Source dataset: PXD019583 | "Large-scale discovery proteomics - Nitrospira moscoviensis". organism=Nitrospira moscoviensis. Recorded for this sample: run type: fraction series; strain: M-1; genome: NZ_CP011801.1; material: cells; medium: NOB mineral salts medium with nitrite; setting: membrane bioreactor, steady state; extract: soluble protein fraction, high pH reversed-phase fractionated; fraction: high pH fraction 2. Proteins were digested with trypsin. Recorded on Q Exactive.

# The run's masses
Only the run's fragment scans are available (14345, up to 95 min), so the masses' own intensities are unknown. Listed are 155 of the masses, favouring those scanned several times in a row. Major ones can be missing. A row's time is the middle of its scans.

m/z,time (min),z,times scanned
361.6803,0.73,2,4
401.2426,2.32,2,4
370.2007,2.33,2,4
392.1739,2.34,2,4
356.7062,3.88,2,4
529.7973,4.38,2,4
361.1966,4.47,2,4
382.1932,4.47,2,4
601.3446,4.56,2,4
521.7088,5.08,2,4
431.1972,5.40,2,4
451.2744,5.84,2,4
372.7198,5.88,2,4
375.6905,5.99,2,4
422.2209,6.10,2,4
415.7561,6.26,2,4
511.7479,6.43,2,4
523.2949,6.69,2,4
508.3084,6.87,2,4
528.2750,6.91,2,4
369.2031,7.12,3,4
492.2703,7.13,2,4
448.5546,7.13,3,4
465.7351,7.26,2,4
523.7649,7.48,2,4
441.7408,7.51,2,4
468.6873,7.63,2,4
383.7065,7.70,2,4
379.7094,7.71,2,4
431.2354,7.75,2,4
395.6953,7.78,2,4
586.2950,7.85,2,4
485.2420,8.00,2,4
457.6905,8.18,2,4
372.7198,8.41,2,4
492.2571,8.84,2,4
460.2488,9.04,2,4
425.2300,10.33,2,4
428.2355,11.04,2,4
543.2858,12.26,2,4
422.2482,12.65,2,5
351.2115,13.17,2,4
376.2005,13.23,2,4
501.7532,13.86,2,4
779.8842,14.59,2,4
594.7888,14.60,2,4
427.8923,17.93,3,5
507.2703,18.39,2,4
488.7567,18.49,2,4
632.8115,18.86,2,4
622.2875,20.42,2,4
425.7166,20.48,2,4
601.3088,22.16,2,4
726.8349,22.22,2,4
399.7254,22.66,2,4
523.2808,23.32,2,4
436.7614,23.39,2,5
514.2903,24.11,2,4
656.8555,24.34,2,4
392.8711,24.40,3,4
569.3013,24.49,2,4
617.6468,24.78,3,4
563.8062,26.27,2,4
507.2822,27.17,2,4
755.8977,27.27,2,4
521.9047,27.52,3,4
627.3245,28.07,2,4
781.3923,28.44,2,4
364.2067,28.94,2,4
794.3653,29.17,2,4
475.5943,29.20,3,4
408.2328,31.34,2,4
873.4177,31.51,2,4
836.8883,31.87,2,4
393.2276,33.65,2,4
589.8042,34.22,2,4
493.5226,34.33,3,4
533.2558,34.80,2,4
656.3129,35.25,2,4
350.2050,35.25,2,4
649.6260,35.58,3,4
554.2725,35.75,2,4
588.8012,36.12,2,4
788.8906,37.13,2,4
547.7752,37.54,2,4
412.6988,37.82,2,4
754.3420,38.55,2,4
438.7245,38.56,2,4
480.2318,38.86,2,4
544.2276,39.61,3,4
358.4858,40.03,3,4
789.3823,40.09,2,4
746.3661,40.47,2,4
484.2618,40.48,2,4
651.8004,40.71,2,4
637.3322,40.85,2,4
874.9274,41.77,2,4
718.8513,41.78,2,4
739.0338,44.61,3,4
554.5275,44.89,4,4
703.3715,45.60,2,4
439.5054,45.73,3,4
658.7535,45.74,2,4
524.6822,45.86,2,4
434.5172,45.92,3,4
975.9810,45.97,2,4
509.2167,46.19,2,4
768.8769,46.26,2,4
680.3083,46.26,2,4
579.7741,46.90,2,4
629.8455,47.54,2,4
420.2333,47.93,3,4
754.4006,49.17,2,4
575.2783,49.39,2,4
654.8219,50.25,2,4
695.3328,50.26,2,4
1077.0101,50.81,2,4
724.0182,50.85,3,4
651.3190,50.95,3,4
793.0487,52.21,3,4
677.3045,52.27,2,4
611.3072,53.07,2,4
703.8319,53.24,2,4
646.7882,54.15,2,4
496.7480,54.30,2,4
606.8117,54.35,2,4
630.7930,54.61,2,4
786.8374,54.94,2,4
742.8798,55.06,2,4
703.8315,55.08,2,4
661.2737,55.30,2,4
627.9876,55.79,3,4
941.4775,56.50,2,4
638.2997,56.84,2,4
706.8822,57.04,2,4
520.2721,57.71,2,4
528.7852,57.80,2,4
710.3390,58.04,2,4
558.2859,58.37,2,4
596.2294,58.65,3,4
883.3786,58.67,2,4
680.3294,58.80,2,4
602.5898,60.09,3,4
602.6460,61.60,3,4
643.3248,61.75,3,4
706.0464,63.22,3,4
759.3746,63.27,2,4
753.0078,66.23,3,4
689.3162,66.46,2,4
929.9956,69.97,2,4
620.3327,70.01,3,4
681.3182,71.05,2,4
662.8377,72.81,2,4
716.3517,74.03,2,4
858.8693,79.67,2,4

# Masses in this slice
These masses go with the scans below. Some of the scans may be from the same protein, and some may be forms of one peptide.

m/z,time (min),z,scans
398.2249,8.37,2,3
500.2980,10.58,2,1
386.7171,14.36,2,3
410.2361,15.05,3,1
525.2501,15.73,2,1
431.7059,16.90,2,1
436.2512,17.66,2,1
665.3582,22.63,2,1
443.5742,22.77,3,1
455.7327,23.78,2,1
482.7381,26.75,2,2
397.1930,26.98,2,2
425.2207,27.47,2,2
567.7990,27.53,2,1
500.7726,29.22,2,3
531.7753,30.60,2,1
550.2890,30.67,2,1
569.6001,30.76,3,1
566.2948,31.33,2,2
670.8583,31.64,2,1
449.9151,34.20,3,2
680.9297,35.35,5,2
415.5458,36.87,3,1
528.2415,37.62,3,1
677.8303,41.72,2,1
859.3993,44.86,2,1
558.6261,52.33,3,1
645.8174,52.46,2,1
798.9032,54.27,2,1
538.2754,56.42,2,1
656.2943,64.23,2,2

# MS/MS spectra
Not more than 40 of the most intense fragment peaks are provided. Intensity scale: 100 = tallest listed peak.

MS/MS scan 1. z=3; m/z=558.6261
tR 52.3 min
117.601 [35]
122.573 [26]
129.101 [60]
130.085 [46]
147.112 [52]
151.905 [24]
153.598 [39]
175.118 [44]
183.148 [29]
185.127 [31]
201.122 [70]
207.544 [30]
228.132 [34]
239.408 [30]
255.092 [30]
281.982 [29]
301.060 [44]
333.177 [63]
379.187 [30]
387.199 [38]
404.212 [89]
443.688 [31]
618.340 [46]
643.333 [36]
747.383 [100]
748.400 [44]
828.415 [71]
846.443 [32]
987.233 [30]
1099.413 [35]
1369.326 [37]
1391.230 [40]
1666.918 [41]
Assigned peaks: y1 +K (147.112) | y3 +GE (333.177) | y4 +A (404.212) | y6 +TL (618.340) | y7 +E (747.383) | y8 +V (846.443) | b6 (643.333) | b7(2+) +N (379.187) | b8 +A (828.415) | y1-H2O (129.101) | y1-NH3 (130.085)
Best candidate: KN[+0.9840]GTQLNAVETLAGEK
Conf.: 85%
Source protein: DUF1318 domain-containing protein (NITMOv2_1007, A0A0K2G9B1)

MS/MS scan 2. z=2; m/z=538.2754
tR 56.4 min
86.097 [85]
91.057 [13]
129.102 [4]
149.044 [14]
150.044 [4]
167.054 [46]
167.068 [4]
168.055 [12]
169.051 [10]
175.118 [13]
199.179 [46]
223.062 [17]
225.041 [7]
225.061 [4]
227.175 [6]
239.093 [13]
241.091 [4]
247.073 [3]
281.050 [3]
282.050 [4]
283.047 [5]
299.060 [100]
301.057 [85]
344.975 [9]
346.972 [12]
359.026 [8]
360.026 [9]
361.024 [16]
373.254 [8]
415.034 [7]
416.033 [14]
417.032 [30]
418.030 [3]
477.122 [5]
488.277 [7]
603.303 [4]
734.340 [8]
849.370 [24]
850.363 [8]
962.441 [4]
Assigned peaks: y1 +R (175.118) | y3 +VV (373.254) | y4 +D (488.277) | y5 +D (603.303) | y6 +M (734.340) | y7 +D (849.370) | y8 +I (962.441) | b2 +LI (227.175) | a2 (199.179) | int. DMDD (477.122) | imm. L/I (86.097)
Best candidate: LIDMDDVVR
Conf.: 99%
Source protein: ATP-dependent protease ATPase subunit HslU (hslU, A0A0K2G716)

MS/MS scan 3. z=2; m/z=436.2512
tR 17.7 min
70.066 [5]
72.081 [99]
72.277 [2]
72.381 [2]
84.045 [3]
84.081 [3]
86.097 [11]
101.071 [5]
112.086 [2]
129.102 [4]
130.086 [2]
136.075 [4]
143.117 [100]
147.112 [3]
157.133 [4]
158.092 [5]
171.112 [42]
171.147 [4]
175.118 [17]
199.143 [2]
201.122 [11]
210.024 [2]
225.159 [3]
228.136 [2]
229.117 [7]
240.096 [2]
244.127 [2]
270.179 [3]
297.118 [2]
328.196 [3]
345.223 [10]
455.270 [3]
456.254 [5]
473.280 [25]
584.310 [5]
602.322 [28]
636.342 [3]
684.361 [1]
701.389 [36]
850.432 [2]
Assigned peaks: y1 +R (175.118) | y3 +GL (345.223) | y4 +Q (473.280) | y5 +E (602.322) | y6 +V (701.389) | b2 +AV (171.112) | b3 +V (270.179) | y1-NH3 (158.092) | y3-NH3 (328.196) | y4-H2O (455.270) | y4-NH3 (456.254) | y6-NH3 (684.361) | a2 (143.117) | int. VV-CO (171.147) | int. VV (199.143) | int. VE-CO (201.122) | int. VE (229.117) | imm. V (72.081) | imm. E-H2O (84.045) | imm. L/I (86.097) | imm. Q (101.071) | imm. R-NH3 (112.086)
Best candidate: AVVEQGLR
Conf.: 99%
Source protein: Antitoxin VapB11 (NITMOv2_3725, A0A0K2GHL0)

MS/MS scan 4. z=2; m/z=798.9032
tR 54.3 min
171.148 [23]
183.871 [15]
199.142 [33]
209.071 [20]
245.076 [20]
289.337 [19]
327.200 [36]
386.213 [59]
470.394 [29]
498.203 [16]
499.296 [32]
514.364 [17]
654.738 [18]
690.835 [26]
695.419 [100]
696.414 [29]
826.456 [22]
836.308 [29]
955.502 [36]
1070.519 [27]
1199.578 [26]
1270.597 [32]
Assigned peaks: y3 +PNR (386.213) | y4 +L (499.296) | y6 +PV (695.419) | y7 +M (826.456) | y8 +E (955.502) | y9 +D (1070.519) | y10 +E (1199.578) | y11 +A (1270.597) | b2 +VV (199.142) | b3 +Q (327.200) | y12-H2O(2+) (690.835) | a2 (171.148) | int. ED (245.076)
Best candidate: VVQAEDEMPVLPNR
Conf.: 99%
Source protein: protein-glutamate O-methyltransferase (NITMOv2_3903, A0A0K2GH53)

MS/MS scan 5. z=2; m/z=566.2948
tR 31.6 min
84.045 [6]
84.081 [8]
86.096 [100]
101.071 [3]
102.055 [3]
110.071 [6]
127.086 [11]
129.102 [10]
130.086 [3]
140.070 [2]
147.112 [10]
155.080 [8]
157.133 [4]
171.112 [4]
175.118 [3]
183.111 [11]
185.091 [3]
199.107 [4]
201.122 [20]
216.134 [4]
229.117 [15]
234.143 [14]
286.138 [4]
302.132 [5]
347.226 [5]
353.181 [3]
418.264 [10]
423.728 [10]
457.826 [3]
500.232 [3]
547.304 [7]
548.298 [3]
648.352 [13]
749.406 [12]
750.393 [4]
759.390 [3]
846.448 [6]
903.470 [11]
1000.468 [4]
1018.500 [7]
Assigned peaks: y1 +K (147.112) | y2 +S (234.143) | y3 +L (347.226) | y4 +A (418.264) | y5 +E (547.304) | y6 +T (648.352) | y7 +T (749.406) | y8 +P (846.448) | y8(2+) (423.728) | y9 +G (903.470) | y10 +D (1018.500) | b2 +LD (229.117) | b3 +G (286.138) | y1-H2O (129.102) | y1-NH3 (130.086) | y2-H2O (216.134) | a2 (201.122) | int. GP-CO (127.086) | int. GP (155.080) | int. PT-CO (171.112) | int. PT (199.107) | int. TEA (302.132) | int. PTTEA (500.232) | imm. E-H2O (84.045) | imm. K-NH3 (84.081) | imm. L/I (86.096) | imm. E (102.055)
Best candidate: LDGPTTEALSK
Conf.: 99%
Source protein: Cyanate hydratase (cynS, A0A0K2GAS4)

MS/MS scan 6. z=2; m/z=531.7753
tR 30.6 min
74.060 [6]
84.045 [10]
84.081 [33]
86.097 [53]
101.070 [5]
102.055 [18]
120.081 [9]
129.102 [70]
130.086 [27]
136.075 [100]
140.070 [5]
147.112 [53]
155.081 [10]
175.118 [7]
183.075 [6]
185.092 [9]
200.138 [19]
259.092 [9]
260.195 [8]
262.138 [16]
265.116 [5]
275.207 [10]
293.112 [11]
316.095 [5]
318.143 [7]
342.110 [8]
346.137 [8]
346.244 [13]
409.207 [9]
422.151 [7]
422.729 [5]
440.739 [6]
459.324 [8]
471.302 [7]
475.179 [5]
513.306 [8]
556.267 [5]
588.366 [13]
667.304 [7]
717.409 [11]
Assigned peaks: y1 +K (147.112) | y2 +K (275.207) | y3 +A (346.244) | y4 +I (459.324) | y5 +E (588.366) | y6 +E (717.409) | y7(2+) +Y (440.739) | b2 +[-17.0265]-QA (183.075) | b3 +Y (346.137) | b4 +E (475.179) | y1-H2O (129.102) | y1-NH3 (130.086) | a1 (84.045) | a2 (155.081) | a3 (318.143) | int. AK (200.138) | int. EE (259.092) | int. YE-CO (265.116) | int. YE (293.112) | int. YEE (422.151) | imm. K-NH3 (84.081) | imm. L/I (86.097) | imm. Q (101.070) | imm. E (102.055) | imm. Y (136.075)
Best candidate: [-17.0265]-QAYEEIAKK
Conf.: 99%
Source protein: DUF1318 domain-containing protein (NITMOv2_1007, A0A0K2G9B1)

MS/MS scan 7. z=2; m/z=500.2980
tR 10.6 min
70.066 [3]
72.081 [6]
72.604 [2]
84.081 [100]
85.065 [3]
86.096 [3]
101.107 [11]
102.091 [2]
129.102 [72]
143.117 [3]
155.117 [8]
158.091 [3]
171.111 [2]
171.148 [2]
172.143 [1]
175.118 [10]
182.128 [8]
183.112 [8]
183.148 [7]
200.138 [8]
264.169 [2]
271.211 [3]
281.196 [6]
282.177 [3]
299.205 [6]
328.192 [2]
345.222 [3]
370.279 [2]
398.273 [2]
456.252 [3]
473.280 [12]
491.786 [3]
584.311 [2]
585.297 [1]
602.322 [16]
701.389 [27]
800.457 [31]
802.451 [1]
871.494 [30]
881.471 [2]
Relative to scan 3, the neutral mass is about 128.09 Da heavier. Shared peaks include scan 3's y1, y3, y4, y5 and y6. Moved by the same mass: that scan's b2 to 299.205 (b3 here), b3 to 398.273 (b4 here).
Assigned peaks: y1 +R (175.118) | y3 +GL (345.222) | y4 +Q (473.280) | y5 +E (602.322) | y6 +V (701.389) | y7 +V (800.457) | y8 +A (871.494) | b2 +KA (200.138) | b3 +V (299.205) | b4 +V (398.273) | b6(2+) +EQ (328.192) | y1-NH3 (158.091) | y4-NH3 (456.252) | y5-H2O (584.311) | y5-NH3 (585.297) | b2-H2O (182.128) | b2-NH3 (183.112) | b3-H2O (281.196) | b3-NH3 (282.177) | a1 (101.107) | a2 (172.143) | a3 (271.211) | a4 (370.279) | parent-NH3(2+) (491.786) | int. AV-CO (143.117) | int. AV (171.111) | imm. V (72.081) | imm. K-NH3 (84.081) | imm. L/I (86.096)
Best candidate: KAVVEQGLR
Conf.: 99%
Source protein: Antitoxin VapB11 (NITMOv2_3725, A0A0K2GHL0)

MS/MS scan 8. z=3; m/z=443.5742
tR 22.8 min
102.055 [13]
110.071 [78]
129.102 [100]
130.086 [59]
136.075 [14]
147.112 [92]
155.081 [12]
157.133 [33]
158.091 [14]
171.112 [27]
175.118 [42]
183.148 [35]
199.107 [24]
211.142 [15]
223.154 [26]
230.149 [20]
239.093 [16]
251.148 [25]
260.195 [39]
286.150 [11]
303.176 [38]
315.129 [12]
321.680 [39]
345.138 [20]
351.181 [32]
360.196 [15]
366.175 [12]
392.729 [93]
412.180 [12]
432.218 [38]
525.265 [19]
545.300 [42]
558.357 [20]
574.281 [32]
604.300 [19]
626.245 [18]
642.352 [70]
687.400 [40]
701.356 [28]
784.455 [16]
Assigned peaks: y1 +R (175.118) | y2 +Q (303.176) | y3 +E (432.218) | y4 +I (545.300) | y5 +P (642.352) | y5(2+) (321.680) | b2 +TK (230.149) | b6 (574.281) | y1-NH3 (158.091) | y2-NH3 (286.150) | int. TGAD (345.138) | imm. E (102.055)
Best candidate: TKTGADIPIEQR
Conf.: 99%
Source protein: Methylthioribose-1-phosphate isomerase (mtnA, A0A0K2GCA0)

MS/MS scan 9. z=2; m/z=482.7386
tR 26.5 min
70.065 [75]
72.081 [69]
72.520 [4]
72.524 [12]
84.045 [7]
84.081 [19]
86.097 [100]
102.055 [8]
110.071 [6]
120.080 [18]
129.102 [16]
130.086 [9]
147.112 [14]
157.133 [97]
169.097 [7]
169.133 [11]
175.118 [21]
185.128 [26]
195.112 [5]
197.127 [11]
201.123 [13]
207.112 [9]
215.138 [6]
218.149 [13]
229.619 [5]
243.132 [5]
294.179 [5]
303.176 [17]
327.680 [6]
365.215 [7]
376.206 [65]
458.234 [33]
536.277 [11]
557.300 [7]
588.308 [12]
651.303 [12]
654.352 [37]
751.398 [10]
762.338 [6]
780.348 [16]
Assigned peaks: y1 +K (147.112) | y2 +A (218.149) | y3 +F (365.215) | y5 +GN (536.277) | y6 +D (651.303) | y7 +E (780.348) | b2 +AL (185.128) | y1-H2O (129.102) | y1-NH3 (130.086) | y2-NH3 (201.123) | y7-H2O (762.338) | a2 (157.133) | int. LE-CO (215.138) | int. LE (243.132) | imm. E-H2O (84.045) | imm. K-NH3 (84.081) | imm. L/I (86.097) | imm. E (102.055) | imm. F (120.080)
Best candidate: ALEDGNFAK
Conf.: 99%
Source protein: Cytoskeleton protein RodZ-like C-terminal domain-containing protein (NITMOv2_3687, A0A0K2GGV8)

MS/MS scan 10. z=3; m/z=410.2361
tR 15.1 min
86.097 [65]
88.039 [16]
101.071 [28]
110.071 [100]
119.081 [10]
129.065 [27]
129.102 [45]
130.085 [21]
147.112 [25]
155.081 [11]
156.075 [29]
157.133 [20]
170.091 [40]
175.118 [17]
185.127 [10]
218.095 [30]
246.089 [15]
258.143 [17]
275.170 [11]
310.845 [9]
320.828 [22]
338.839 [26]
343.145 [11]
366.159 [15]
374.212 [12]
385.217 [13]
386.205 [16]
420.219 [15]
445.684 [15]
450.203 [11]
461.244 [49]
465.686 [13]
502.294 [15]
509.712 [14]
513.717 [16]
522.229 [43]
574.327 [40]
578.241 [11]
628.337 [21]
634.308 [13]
Assigned peaks: y1 +K (147.112) | y2 +Q (275.170) | y4 +VQ (502.294) | b5 (628.337) | y1-H2O (129.102) | y1-NH3 (130.085) | y2-NH3 (258.143) | y3-H2O (385.217) | y3-NH3 (386.205) | imm. L/I (86.097) | imm. Q (101.071)
Best candidate: TQRLEVVQQK
Conf.: 90%
Source protein: ATP-dependent protease ATPase subunit HslU (hslU, A0A0K2G716)

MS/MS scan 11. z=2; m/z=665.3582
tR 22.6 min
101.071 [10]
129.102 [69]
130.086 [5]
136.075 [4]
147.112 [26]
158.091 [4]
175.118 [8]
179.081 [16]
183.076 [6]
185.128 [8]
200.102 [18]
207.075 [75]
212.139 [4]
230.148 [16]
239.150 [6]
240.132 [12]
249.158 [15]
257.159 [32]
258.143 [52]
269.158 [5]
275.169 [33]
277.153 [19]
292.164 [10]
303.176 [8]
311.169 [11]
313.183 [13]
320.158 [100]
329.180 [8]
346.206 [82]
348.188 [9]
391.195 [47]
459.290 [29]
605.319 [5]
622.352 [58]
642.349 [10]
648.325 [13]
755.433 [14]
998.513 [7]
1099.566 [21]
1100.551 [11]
Assigned peaks: y1 +R (175.118) | y2 +Q (303.176) | y5 +PIE (642.349) | y6 +I (755.433) | y9 +GAD (998.513) | y10 +T (1099.566) | b2 +TK (230.148) | y1-NH3 (158.091) | y11-H2O(2+) (605.319) | b2-H2O (212.139) | b3-H2O (313.183) | imm. Q (101.071)
Best candidate: TKTGADIPIEQR via the M+1 peak
Conf.: 90%
Source protein: Methylthioribose-1-phosphate isomerase (mtnA, A0A0K2GCA0)

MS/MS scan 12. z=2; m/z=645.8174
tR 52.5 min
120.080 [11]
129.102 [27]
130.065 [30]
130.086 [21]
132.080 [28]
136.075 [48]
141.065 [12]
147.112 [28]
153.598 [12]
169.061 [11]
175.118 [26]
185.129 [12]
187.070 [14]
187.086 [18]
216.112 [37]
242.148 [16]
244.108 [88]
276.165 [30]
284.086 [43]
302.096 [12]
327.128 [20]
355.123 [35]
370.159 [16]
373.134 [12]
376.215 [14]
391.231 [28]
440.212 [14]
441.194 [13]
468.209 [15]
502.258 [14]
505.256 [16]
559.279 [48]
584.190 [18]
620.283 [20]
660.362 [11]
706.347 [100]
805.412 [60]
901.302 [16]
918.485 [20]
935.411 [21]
Assigned peaks: y1 +R (175.118) | y2 +T (276.165) | y4 +PE (502.258) | y5 +G (559.279) | y6 +F (706.347) | y7 +V (805.412) | b2 +EG (187.070) | b3 +D (302.096) | b4 +A (373.134) | b2-H2O (169.061) | b3-H2O (284.086) | b4-H2O (355.123) | b5-H2O (468.209) | int. AL (185.129) | imm. F (120.080)
Best candidate: EGDALVFGPETR
Conf.: 99%
Source protein: Putative tRNA (cytidine(34)-2'-O)-methyltransferase (yibK, A0A0K2GBG5)

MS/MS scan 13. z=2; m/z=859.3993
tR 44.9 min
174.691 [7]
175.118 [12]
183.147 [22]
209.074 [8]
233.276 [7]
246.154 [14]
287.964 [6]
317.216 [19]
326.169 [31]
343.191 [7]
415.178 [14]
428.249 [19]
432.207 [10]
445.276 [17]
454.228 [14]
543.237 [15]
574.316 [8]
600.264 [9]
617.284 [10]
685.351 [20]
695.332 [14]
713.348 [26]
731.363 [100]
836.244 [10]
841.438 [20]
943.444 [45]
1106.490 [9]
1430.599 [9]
Assigned peaks: y1 +R (175.118) | y2 +A (246.154) | y7 (731.363) | y9 +PD (943.444) | y6-NH3 (617.284) | y7-H2O (713.348) | int. PID (326.169) | int. PIDQ (454.228)
Best candidate: SAPIDQYPDPTASEAR
Conf.: 90%
Source protein: Aminotransferase (NITMOv2_1610, A0A0K2GAZ4)

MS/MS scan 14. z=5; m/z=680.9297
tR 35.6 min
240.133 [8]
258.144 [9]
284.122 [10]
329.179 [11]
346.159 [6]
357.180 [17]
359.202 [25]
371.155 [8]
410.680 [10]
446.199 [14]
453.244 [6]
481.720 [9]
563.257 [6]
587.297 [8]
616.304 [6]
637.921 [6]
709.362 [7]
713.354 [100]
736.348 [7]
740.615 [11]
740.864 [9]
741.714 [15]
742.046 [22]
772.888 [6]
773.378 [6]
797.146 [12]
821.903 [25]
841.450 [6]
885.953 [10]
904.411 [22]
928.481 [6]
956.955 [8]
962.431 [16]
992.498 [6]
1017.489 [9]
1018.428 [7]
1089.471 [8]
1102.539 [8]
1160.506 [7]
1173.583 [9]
Assigned peaks: y3 +SPR (359.202) | y6 +AAD (616.304) | y7 +P (713.354) | y7(2+) (357.180) | y8 +K (841.450) | y9 +S (928.481) | y11 +SS (1102.539) | y12 +A (1173.583) | y12(2+) (587.297) | y16(2+) (773.378) | y17(2+) +P (821.903) | y18(2+) +K (885.953) | y21(2+) +GGV (992.498) | y23(3+) +AA (709.362) | y24(3+) +P (741.714) | b10-H2O (1018.428) | b12-H2O (1160.506) | int. AAP (240.133) | int. VAS (258.144) | int. PEG (284.122) | int. AVAS (329.179) | int. SPEG (371.155) | int. PAAGGV (453.244) | int. PEGAAH (563.257) | y24(3+) 13C (742.046)
Best candidate: ESPEGAAHQEAAPAAGGVKPSDAVASSSKPAADSPR
Conf.: 90%
Source protein: Cytoskeleton protein RodZ-like C-terminal domain-containing protein (NITMOv2_3687, A0A0K2GGV8)

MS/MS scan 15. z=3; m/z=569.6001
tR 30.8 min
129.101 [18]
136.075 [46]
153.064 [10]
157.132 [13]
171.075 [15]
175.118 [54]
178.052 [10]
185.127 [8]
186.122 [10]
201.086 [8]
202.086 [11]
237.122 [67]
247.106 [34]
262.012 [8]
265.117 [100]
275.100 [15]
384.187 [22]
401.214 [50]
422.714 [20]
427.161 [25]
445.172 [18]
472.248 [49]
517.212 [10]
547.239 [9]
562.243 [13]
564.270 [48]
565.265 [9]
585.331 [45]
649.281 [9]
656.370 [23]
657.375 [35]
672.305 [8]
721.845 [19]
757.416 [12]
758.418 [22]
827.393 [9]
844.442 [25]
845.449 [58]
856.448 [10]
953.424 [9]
Assigned peaks: y1 +R (175.118) | y7(2+) (422.714) | y10(2+) +GPE (564.270) | y12(2+) +TD (672.305) | y13(2+) +V (721.845) | b2 +TY (265.117) | y7-NH3 (827.393) | b2-H2O (247.106) | b5-H2O (562.243) | a2 (237.122) | imm. Y (136.075)
Best candidate: TYVTDGPEPVSDRDR
Conf.: 90%
Source protein: Malto-oligosyltrehalose synthase (NITMOv2_3876, A0A0K2GH20)
Further peaks fit a co-eluting peptide: EYSTALAPER [z=2] - y3 (401.214) | y4 (472.248) | y5 (585.331) | y6 (656.370) | y7 (757.416) | y8 (844.442)

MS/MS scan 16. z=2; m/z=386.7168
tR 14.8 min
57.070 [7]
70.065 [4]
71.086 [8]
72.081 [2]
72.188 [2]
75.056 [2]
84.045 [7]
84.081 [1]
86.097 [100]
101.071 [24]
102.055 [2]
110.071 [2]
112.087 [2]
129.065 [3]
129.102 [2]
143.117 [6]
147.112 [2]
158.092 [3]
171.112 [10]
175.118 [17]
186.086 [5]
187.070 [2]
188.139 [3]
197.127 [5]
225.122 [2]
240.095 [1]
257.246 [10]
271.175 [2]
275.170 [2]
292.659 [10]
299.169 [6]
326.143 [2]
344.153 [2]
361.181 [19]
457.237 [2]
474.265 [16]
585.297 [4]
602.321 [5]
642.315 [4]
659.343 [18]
Assigned peaks: y1 +R (175.118) | y3 +GE (361.181) | y4 +L (474.265) | y5 +Q (602.321) | y6 +G (659.343) | b2 +LG (171.112) | b3 +Q (299.169) | y1-NH3 (158.092) | y3-NH3 (344.153) | y4-NH3 (457.237) | y5-NH3 (585.297) | y5-H2O(2+) (292.659) | y6-NH3 (642.315) | a2 (143.117) | a3 (271.175) | int. GQ (186.086) | int. GE (187.070) | imm. E-H2O (84.045) | imm. L/I (86.097) | imm. Q (101.071) | imm. E (102.055) | imm. R-NH3 (112.087)
Best candidate: LGQLGER
Conf.: 99%
Source protein: Putative CRISPR-associated protein Cas8a1/Csx13 (NITMOv2_1505, A0A0K2GAE4)

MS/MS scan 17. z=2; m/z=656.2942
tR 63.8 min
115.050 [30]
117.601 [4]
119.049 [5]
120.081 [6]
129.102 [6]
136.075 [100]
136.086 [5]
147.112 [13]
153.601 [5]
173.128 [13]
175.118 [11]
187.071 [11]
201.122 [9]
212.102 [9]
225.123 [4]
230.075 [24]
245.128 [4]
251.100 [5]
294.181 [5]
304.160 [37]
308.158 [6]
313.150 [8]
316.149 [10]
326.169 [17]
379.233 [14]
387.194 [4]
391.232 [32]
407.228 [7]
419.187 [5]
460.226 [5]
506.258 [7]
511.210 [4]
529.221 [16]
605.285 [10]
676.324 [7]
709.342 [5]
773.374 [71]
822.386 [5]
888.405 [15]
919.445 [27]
Assigned peaks: y1 +K (147.112) | y2 +F (294.181) | y3 +P (391.232) | y4 +D (506.258) | y5(2+) +T (304.160) | y7 +NT (822.386) | y8 +P (919.445) | y8(2+) (460.226) | b1 +[+43.0058]-A (115.050) | b2 +D (230.075) | y1-H2O (129.102) | int. PN (212.102) | int. PF (245.128) | int. PNT (313.150) | int. PNTTD (529.221) | imm. F (120.081) | imm. Y (136.075)
Best candidate: [+43.0058]-ADYPNTTDPFK
Conf.: 80%
Source protein: Cyanate hydratase (cynS, A0A0K2GAS4), if the peptide is right

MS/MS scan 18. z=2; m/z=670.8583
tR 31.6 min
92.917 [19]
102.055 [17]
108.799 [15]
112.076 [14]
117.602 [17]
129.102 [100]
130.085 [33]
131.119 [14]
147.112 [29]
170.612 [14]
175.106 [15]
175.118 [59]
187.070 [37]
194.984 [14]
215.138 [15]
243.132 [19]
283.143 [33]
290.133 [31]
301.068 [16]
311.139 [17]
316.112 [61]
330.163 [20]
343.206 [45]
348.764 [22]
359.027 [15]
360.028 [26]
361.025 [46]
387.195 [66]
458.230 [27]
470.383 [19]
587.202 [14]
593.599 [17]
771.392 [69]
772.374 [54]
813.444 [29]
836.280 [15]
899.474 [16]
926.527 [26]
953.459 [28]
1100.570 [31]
Assigned peaks: y1 +K (147.112) | y7 (813.444) | y8 +I (926.527) | b2 +AD (187.070) | b3 +E (316.112) | b9 (953.459) | y1-H2O (129.102) | y1-NH3 (130.085) | imm. E (102.055)
Best candidate: ADEVIGRPDQLK
Conf.: 90%
Source protein: protein-glutamate O-methyltransferase (NITMOv2_3903, A0A0K2GH53)

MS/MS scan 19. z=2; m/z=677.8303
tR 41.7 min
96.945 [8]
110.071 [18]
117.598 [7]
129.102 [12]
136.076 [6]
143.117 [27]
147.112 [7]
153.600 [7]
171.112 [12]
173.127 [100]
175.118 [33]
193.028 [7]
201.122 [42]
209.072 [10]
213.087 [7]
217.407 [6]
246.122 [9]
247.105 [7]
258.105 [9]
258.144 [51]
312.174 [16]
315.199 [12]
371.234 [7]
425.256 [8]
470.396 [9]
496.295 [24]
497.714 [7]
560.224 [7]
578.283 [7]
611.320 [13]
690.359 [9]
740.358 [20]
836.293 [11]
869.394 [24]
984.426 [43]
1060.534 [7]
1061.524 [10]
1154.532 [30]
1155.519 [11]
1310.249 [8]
Assigned peaks: y1 +R (175.118) | y2 +H (312.174) | y3 +I (425.256) | y4 +A (496.295) | y5 +D (611.320) | y6 +E (740.358) | y7 +E (869.394) | y8 +D (984.426) | y10 +GL (1154.532) | b2 +SL (201.122) | b3 +G (258.144) | b4 +L (371.234) | a2 (173.127) | int. LG-CO (143.117) | int. LG (171.112) | imm. H (110.071)
Best candidate: SLGLDEEDAIHR
Conf.: 99%
Source protein: Cytoskeleton protein RodZ-like C-terminal domain-containing protein (NITMOv2_3687, A0A0K2GGV8)

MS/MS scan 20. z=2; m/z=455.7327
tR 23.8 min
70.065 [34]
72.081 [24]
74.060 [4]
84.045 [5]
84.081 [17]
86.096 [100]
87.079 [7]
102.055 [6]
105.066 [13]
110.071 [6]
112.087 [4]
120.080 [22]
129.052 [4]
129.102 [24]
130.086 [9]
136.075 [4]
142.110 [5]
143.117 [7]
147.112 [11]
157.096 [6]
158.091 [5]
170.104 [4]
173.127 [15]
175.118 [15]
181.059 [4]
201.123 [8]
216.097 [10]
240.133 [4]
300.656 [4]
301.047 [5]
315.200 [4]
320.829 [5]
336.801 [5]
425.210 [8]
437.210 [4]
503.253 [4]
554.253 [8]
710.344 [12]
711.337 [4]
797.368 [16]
Assigned peaks: y1 +R (175.118) | y3 +SY (425.210) | y4 +E (554.253) | y6 +GV (710.344) | y7 +S (797.368) | b2 +LS (201.123) | y1-NH3 (158.091) | b3-H2O (240.133) | a2 (173.127) | int. GV-CO (129.102) | int. GV (157.096) | imm. V (72.081) | imm. E-H2O (84.045) | imm. L/I (86.096) | imm. E (102.055) | imm. R-NH3 (112.087) | imm. Y (136.075)
Best candidate: LSGVESYR
Conf.: 98%
Source protein: Plasmid stabilization system protein (NITMOv2_1736, A0A0K2GB09)

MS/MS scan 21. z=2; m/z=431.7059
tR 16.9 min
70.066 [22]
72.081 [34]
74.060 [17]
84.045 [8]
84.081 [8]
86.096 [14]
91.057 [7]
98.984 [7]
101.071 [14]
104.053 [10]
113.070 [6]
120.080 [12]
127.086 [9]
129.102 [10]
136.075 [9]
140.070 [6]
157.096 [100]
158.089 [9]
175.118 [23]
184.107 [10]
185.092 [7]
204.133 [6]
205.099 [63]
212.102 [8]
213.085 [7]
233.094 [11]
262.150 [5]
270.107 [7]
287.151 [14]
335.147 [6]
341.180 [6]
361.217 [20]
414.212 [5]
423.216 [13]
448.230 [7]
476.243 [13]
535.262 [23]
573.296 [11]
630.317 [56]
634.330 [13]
Assigned peaks: y1 +R (175.118) | y2 +S (262.150) | y3 +V (361.217) | y4 +D (476.243) | y5 +P (573.296) | y5(2+) (287.151) | y6 +G (630.317) | b2 +TM (233.094) | y1-NH3 (158.089) | a1 (74.060) | a2 (205.099) | int. PD-CO (185.092) | int. PD (213.085) | int. GPD (270.107) | imm. P (70.066) | imm. V (72.081) | imm. M (104.053)
Best candidate: TMGPDVSR
Conf.: 99%
Source protein: ATP-dependent protease ATPase subunit HslU (hslU, A0A0K2G716)

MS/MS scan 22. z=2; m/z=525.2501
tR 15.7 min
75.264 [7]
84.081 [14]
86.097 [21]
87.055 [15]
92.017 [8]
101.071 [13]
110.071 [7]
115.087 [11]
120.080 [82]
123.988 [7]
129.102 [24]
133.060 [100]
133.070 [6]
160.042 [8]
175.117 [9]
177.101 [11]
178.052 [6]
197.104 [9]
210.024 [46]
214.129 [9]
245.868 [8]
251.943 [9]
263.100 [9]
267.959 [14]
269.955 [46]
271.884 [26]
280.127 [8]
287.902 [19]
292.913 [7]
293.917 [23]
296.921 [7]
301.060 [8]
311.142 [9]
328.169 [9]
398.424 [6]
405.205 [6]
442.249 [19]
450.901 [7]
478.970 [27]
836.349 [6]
Assigned peaks: none
Best candidate: no confident match

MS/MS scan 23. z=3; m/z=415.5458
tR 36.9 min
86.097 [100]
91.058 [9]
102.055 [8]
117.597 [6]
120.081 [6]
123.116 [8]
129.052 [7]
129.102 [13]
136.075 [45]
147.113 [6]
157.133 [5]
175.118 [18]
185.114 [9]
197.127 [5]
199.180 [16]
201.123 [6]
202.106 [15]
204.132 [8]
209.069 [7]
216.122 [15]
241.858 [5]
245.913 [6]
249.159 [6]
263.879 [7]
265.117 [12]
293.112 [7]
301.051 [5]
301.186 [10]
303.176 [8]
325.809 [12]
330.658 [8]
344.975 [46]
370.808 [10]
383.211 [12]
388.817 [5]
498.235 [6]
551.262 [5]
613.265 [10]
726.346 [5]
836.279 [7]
Assigned peaks: y1 +R (175.118) | y3 +HA (383.211) | y4 +D (498.235) | y5 +D (613.265) | y6 +I (726.346) | a2 (199.180) | int. YE-CO (265.117) | int. YE (293.112) | imm. L/I (86.097) | imm. E (102.055) | imm. Y (136.075)
Best candidate: ILYEIDDHAR
Conf.: 98%
Source protein: Plasmid stabilization system protein (NITMOv2_1736, A0A0K2GB09)

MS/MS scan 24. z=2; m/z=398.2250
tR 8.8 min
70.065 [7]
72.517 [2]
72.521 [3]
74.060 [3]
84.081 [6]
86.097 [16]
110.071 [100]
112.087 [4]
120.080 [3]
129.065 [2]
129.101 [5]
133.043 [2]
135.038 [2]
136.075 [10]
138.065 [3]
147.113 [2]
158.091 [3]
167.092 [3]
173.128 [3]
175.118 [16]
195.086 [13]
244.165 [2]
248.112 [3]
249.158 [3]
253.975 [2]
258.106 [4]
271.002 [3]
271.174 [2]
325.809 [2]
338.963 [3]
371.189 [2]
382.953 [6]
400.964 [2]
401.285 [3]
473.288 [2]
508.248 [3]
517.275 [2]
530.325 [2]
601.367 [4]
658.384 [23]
Assigned peaks: y1 +R (175.118) | y3 +LI (401.285) | y4 +E (530.325) | y5 +A (601.367) | y6 +G (658.384) | b2 +HG (195.086) | b5 +AEL (508.248) | y1-NH3 (158.091) | y2-NH3 (271.174) | b3-H2O (248.112) | a2 (167.092) | int. GA (129.065) | int. GAE (258.106) | int. GAEL (371.189) | imm. L/I (86.097) | imm. H (110.071) | imm. R-NH3 (112.087)
Best candidate: HGAELIR
Conf.: 99%
Source protein: Methylthioribose-1-phosphate isomerase (mtnA, A0A0K2GCA0)

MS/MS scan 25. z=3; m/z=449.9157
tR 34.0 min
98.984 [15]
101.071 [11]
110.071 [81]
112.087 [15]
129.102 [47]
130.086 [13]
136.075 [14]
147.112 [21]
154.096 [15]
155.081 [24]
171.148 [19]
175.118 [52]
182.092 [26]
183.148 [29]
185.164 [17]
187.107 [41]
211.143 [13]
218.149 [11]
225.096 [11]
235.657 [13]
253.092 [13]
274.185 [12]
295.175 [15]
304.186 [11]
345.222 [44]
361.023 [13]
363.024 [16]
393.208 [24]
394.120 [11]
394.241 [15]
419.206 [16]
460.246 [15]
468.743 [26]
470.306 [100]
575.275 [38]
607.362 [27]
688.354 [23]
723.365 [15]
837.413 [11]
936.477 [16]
Assigned peaks: y1 +R (175.118) | y2 +V (274.185) | y4 +PV (470.306) | y4(2+) (235.657) | y5 +H (607.362) | y5(2+) (304.186) | y7 +DD (837.413) | y7(2+) (419.206) | y8 +V (936.477) | y8(2+) (468.743) | b2-H2O (182.092) | b3-H2O (295.175) | b4-H2O (394.241) | b7-H2O (723.365) | a1 (101.071) | int. DH-CO (225.096) | int. DH (253.092) | imm. H (110.071) | imm. R-NH3 (112.087)
Best candidate: QALVVDDHPVVR
Conf.: 99%
Source protein: Putative Fimbriae Z protein (NITMOv2_3919, A0A0K2GHG9)

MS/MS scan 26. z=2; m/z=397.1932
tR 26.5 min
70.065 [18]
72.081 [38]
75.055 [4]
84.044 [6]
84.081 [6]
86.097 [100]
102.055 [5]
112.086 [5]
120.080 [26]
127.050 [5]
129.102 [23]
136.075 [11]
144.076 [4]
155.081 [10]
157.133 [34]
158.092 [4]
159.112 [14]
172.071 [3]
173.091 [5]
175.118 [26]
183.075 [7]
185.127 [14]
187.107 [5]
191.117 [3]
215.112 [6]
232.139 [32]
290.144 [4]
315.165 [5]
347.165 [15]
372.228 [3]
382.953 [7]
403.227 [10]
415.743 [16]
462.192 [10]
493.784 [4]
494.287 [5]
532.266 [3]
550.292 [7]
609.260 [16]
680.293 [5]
Assigned peaks: y1 +R (175.118) | y2 +G (232.139) | y3 +D (347.165) | y4 +D (462.192) | y5 +F (609.260) | y6 +A (680.293) | b2 +LA (185.127) | y1-NH3 (158.092) | y2-NH3 (215.112) | a2 (157.133) | imm. L/I (86.097) | imm. R-NH3 (112.086) | imm. F (120.080)
Best candidate: LAFDDGR
Conf.: 99%
Source protein: Malto-oligosyltrehalose synthase (NITMOv2_3876, A0A0K2GH20)

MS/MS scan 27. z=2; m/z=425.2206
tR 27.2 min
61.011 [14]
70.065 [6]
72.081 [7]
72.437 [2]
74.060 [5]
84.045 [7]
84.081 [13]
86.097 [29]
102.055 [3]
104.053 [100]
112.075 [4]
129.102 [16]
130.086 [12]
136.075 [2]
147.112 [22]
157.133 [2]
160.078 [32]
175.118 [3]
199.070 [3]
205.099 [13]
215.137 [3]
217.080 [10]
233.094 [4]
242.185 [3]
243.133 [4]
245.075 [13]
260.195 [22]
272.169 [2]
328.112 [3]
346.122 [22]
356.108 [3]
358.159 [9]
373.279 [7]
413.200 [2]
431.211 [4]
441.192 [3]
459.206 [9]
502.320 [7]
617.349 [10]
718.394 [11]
Assigned peaks: y1 +K (147.112) | y2 +L (260.195) | y3 +I (373.279) | y4 +E (502.320) | y5 +D (617.349) | y6 +T (718.394) | b2 +MT (233.094) | y1-H2O (129.102) | y1-NH3 (130.086) | y2-H2O (242.185) | a2 (205.099) | int. TD-H2O (199.070) | int. EI-CO (215.137) | int. TD (217.080) | int. EI (243.133) | int. DE (245.075) | int. TDE-H2O (328.112) | int. TDE (346.122) | int. DEI (358.159) | int. TDEI (459.206) | imm. T (74.060) | imm. E-H2O (84.045) | imm. K-NH3 (84.081) | imm. L/I (86.097) | imm. E (102.055) | imm. M (104.053)
Best candidate: MTDEILK
Conf.: 99%
Source protein: Uncharacterized protein (NITMOv2_0683, A0A0K2G8D9)

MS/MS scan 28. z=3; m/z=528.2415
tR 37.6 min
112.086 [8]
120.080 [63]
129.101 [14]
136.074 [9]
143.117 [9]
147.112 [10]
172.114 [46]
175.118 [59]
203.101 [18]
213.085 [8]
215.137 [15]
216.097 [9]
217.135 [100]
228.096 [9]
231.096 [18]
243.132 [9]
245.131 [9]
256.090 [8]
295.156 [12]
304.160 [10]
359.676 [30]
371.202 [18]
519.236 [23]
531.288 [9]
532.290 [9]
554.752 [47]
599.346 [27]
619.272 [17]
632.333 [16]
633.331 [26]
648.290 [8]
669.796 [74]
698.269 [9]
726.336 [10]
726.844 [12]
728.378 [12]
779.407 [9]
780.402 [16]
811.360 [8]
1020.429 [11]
Assigned peaks: y1 +R (175.118) | y2 +E (304.160) | y4(2+) +ER (295.156) | y5(2+) +E (359.676) | y8(2+) +GFD (519.236) | y9(2+) +A (554.752) | y10(2+) +E (619.272) | y11(2+) +T (669.796) | y12(2+) +I (726.336) | b2 +MI (245.131) | y8-NH3 (1020.429) | a2 (217.135) | int. TE-CO (203.101) | int. TE-H2O (213.085) | int. IT (215.137) | int. TE (231.096) | imm. R-NH3 (112.086) | imm. F (120.080) | y12(2+) 13C (726.844)
Best candidate: MITEAGFDEERER
Conf.: 99%
Source protein: Putative CRISPR-associated protein Cas8a1/Csx13 (NITMOv2_1505, A0A0K2GAE4)

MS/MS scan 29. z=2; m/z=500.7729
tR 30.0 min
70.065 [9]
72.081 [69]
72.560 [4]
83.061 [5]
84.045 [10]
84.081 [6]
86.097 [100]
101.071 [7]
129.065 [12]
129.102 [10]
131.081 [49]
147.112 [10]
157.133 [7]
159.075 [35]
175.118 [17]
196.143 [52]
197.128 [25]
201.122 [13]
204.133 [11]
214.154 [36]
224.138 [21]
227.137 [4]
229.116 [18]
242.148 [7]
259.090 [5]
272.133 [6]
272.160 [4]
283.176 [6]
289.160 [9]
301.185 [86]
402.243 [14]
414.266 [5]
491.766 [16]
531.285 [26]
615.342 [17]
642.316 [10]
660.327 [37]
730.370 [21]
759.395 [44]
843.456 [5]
Assigned peaks: y1 +R (175.118) | y2 +N (289.160) | y3 +L (402.243) | y4 +E (531.285) | y5 +E (660.327) | y6 +V (759.395) | b2 +QI (242.148) | y2-NH3 (272.133) | y5-H2O (642.316) | b2-H2O (224.138) | a1 (101.071) | a2 (214.154) | parent-H2O(2+) (491.766) | int. VE-CO (201.122) | int. VE (229.116) | int. EE (259.090) | imm. V (72.081) | imm. E-H2O (84.045) | imm. L/I (86.097)
Best candidate: QIVEELNR
Conf.: 99%
Source protein: ATP-dependent protease ATPase subunit HslU (hslU, A0A0K2G716)
Further peaks fit a co-eluting peptide: SALDGGSLPGK [z=2] - y1 (147.112) | b2 (159.075) | y2 (204.133) | b3 (272.160) | y3 (301.185) | y4 (414.266) | y7 (615.342) | y8 (730.370) | y9 (843.456)

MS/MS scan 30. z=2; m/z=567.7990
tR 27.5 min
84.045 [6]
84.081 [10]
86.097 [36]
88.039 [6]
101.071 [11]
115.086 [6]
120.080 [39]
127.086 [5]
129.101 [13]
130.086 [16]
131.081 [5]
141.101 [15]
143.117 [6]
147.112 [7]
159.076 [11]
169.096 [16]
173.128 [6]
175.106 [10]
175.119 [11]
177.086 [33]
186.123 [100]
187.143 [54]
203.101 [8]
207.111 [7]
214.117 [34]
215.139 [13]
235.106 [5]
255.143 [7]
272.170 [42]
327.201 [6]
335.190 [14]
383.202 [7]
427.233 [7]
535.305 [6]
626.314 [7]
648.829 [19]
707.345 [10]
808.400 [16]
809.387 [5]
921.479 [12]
Assigned peaks: y1 +K (147.112) | y3 +TS (335.190) | y5 +TV (535.305) | y8 +TGD (808.400) | y9 +L (921.479) | b2 +NV (214.117) | b3 +L (327.201) | y1-H2O (129.101) | y1-NH3 (130.086) | a2 (186.123) | imm. K-NH3 (84.081) | imm. L/I (86.097) | imm. D (88.039)
Best candidate: NVLTGDTVTSK
Conf.: 99%
Source protein: Malto-oligosyltrehalose synthase (NITMOv2_3876, A0A0K2GH20)

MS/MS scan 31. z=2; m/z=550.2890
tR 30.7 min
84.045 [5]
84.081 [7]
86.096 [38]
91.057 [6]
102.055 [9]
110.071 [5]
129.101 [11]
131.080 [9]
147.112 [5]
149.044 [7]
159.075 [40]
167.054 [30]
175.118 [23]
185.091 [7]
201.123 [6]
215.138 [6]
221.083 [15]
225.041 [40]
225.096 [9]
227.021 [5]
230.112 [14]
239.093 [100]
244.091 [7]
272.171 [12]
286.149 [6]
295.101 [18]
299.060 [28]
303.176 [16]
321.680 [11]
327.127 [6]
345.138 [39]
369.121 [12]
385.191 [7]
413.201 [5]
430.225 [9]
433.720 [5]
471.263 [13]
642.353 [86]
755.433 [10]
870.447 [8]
Against scan 8, the neutral mass is about 229.14 Da lighter. Shared peaks include scan 8's y1, y2, y5 and y5(2+). Shifted by that mass: that scan's b6 to 345.138 (b4 here).
Assigned peaks: y1 +R (175.118) | y2 +Q (303.176) | y5 +PIE (642.353) | y5(2+) (321.680) | y6 +I (755.433) | b2 +TG (159.075) | b3 +A (230.112) | b4 +D (345.138) | y2-NH3 (286.149) | b4-H2O (327.127) | a2 (131.080) | int. GAD (244.091) | imm. E-H2O (84.045) | imm. L/I (86.096) | imm. E (102.055)
Best candidate: TGADIPIEQR
Conf.: 99%
Source protein: Methylthioribose-1-phosphate isomerase (mtnA, A0A0K2GCA0)

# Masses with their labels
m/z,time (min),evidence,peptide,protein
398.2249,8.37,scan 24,HGAELIR,mtnA
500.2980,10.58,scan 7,KAVVEQGLR,Antitoxin VapB11 (A0A0K2GHL0)
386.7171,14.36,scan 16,LGQLGER,Putative CRISPR-associated protein Cas8a1/Csx13 (A0A0K2GAE4)
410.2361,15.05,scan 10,TQRLEVVQQK,hslU
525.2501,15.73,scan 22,unassigned,-
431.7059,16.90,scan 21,TMGPDVSR,hslU
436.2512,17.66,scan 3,AVVEQGLR,Antitoxin VapB11 (A0A0K2GHL0)
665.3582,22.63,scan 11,TKTGADIPIEQR via the M+1 peak,mtnA
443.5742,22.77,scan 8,TKTGADIPIEQR,mtnA
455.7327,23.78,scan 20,LSGVESYR,Plasmid stabilization system protein (A0A0K2GB09)
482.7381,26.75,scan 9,ALEDGNFAK,Cytoskeleton protein RodZ-like C-terminal domain-containing protein (A0A0K2GGV8)
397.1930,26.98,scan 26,LAFDDGR,Malto-oligosyltrehalose synthase (A0A0K2GH20)
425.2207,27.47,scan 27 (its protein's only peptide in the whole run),MTDEILK,Uncharacterized protein (A0A0K2G8D9) (rests on one peptide)
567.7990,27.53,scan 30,NVLTGDTVTSK,Malto-oligosyltrehalose synthase (A0A0K2GH20)
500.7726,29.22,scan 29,QIVEELNR,hslU
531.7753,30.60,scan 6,[-17.0265]-QAYEEIAKK,DUF1318 domain-containing protein (A0A0K2G9B1)
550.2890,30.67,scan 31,TGADIPIEQR,mtnA
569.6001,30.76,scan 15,TYVTDGPEPVSDRDR,Malto-oligosyltrehalose synthase (A0A0K2GH20)
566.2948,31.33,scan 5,LDGPTTEALSK,cynS
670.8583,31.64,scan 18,ADEVIGRPDQLK,protein-glutamate O-methyltransferase (A0A0K2GH53)
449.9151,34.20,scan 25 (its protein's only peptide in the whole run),QALVVDDHPVVR,Putative Fimbriae Z protein (A0A0K2GHG9) (rests on one peptide)
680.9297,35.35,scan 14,ESPEGAAHQEAAPAAGGVKPSDAVASSSKPAADSPR,Cytoskeleton protein RodZ-like C-terminal domain-containing protein (A0A0K2GGV8)
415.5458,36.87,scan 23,ILYEIDDHAR,Plasmid stabilization system protein (A0A0K2GB09)
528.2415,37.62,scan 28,MITEAGFDEERER,Putative CRISPR-associated protein Cas8a1/Csx13 (A0A0K2GAE4)
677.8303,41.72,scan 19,SLGLDEEDAIHR,Cytoskeleton protein RodZ-like C-terminal domain-containing protein (A0A0K2GGV8)
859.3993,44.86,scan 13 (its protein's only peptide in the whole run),SAPIDQYPDPTASEAR,Aminotransferase (A0A0K2GAZ4) (rests on one peptide)
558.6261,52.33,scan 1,KN[+0.9840]GTQLNAVETLAGEK,DUF1318 domain-containing protein (A0A0K2G9B1)
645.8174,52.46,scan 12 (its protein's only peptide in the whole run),EGDALVFGPETR,yibK (rests on one peptide)
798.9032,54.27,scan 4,VVQAEDEMPVLPNR,protein-glutamate O-methyltransferase (A0A0K2GH53)
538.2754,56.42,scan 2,LIDMDDVVR,hslU
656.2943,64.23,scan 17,[+43.0058]-ADYPNTTDPFK (uncertain),"cynS, if the peptide is right"

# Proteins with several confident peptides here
- Scans 1 and 6: 2 peptides of DUF1318 domain-containing protein (NITMOv2_1007, A0A0K2G9B1). These scans cover residues 67-90 of its 110 residues.
- Scans 2, 10, 21 and 29: 4 peptides of ATP-dependent protease ATPase subunit HslU (hslU, A0A0K2G716). These scans cover residues 20-27, 125-134, 255-263 and 289-296 of its 465 residues.
- Scans 3 and 7: 2 peptides of Antitoxin VapB11 (NITMOv2_3725, A0A0K2GHL0). These scans cover residues 25-33 of its 69 residues.
- Scans 4 and 18: 2 peptides of protein-glutamate O-methyltransferase (NITMOv2_3903, A0A0K2GH53). These scans cover residues 95-108 and 916-927 of its 1116 residues.
- Scans 8, 11, 24 and 31: 3 peptides of Methylthioribose-1-phosphate isomerase (mtnA, A0A0K2GCA0). These scans cover residues 141-147 and 277-288 of its 342 residues.
- Scans 9, 14 and 19: 3 peptides of Cytoskeleton protein RodZ-like C-terminal domain-containing protein (NITMOv2_3687, A0A0K2GGV8). These scans cover residues 35-43, 60-71 and 149-184 of its 305 residues.
- Scans 15, 26 and 30: 3 peptides of Malto-oligosyltrehalose synthase (NITMOv2_3876, A0A0K2GH20). These scans cover residues 160-166, 490-504 and 927-937 of its 964 residues.
- Scans 16 and 28: 2 peptides of Putative CRISPR-associated protein Cas8a1/Csx13 (NITMOv2_1505, A0A0K2GAE4). These scans cover residues 366-378 and 392-398 of its 503 residues.
- Scans 20 and 23: 2 peptides of Plasmid stabilization system protein (NITMOv2_1736, A0A0K2GB09). These scans cover residues 45-52 and 60-69 of its 84 residues.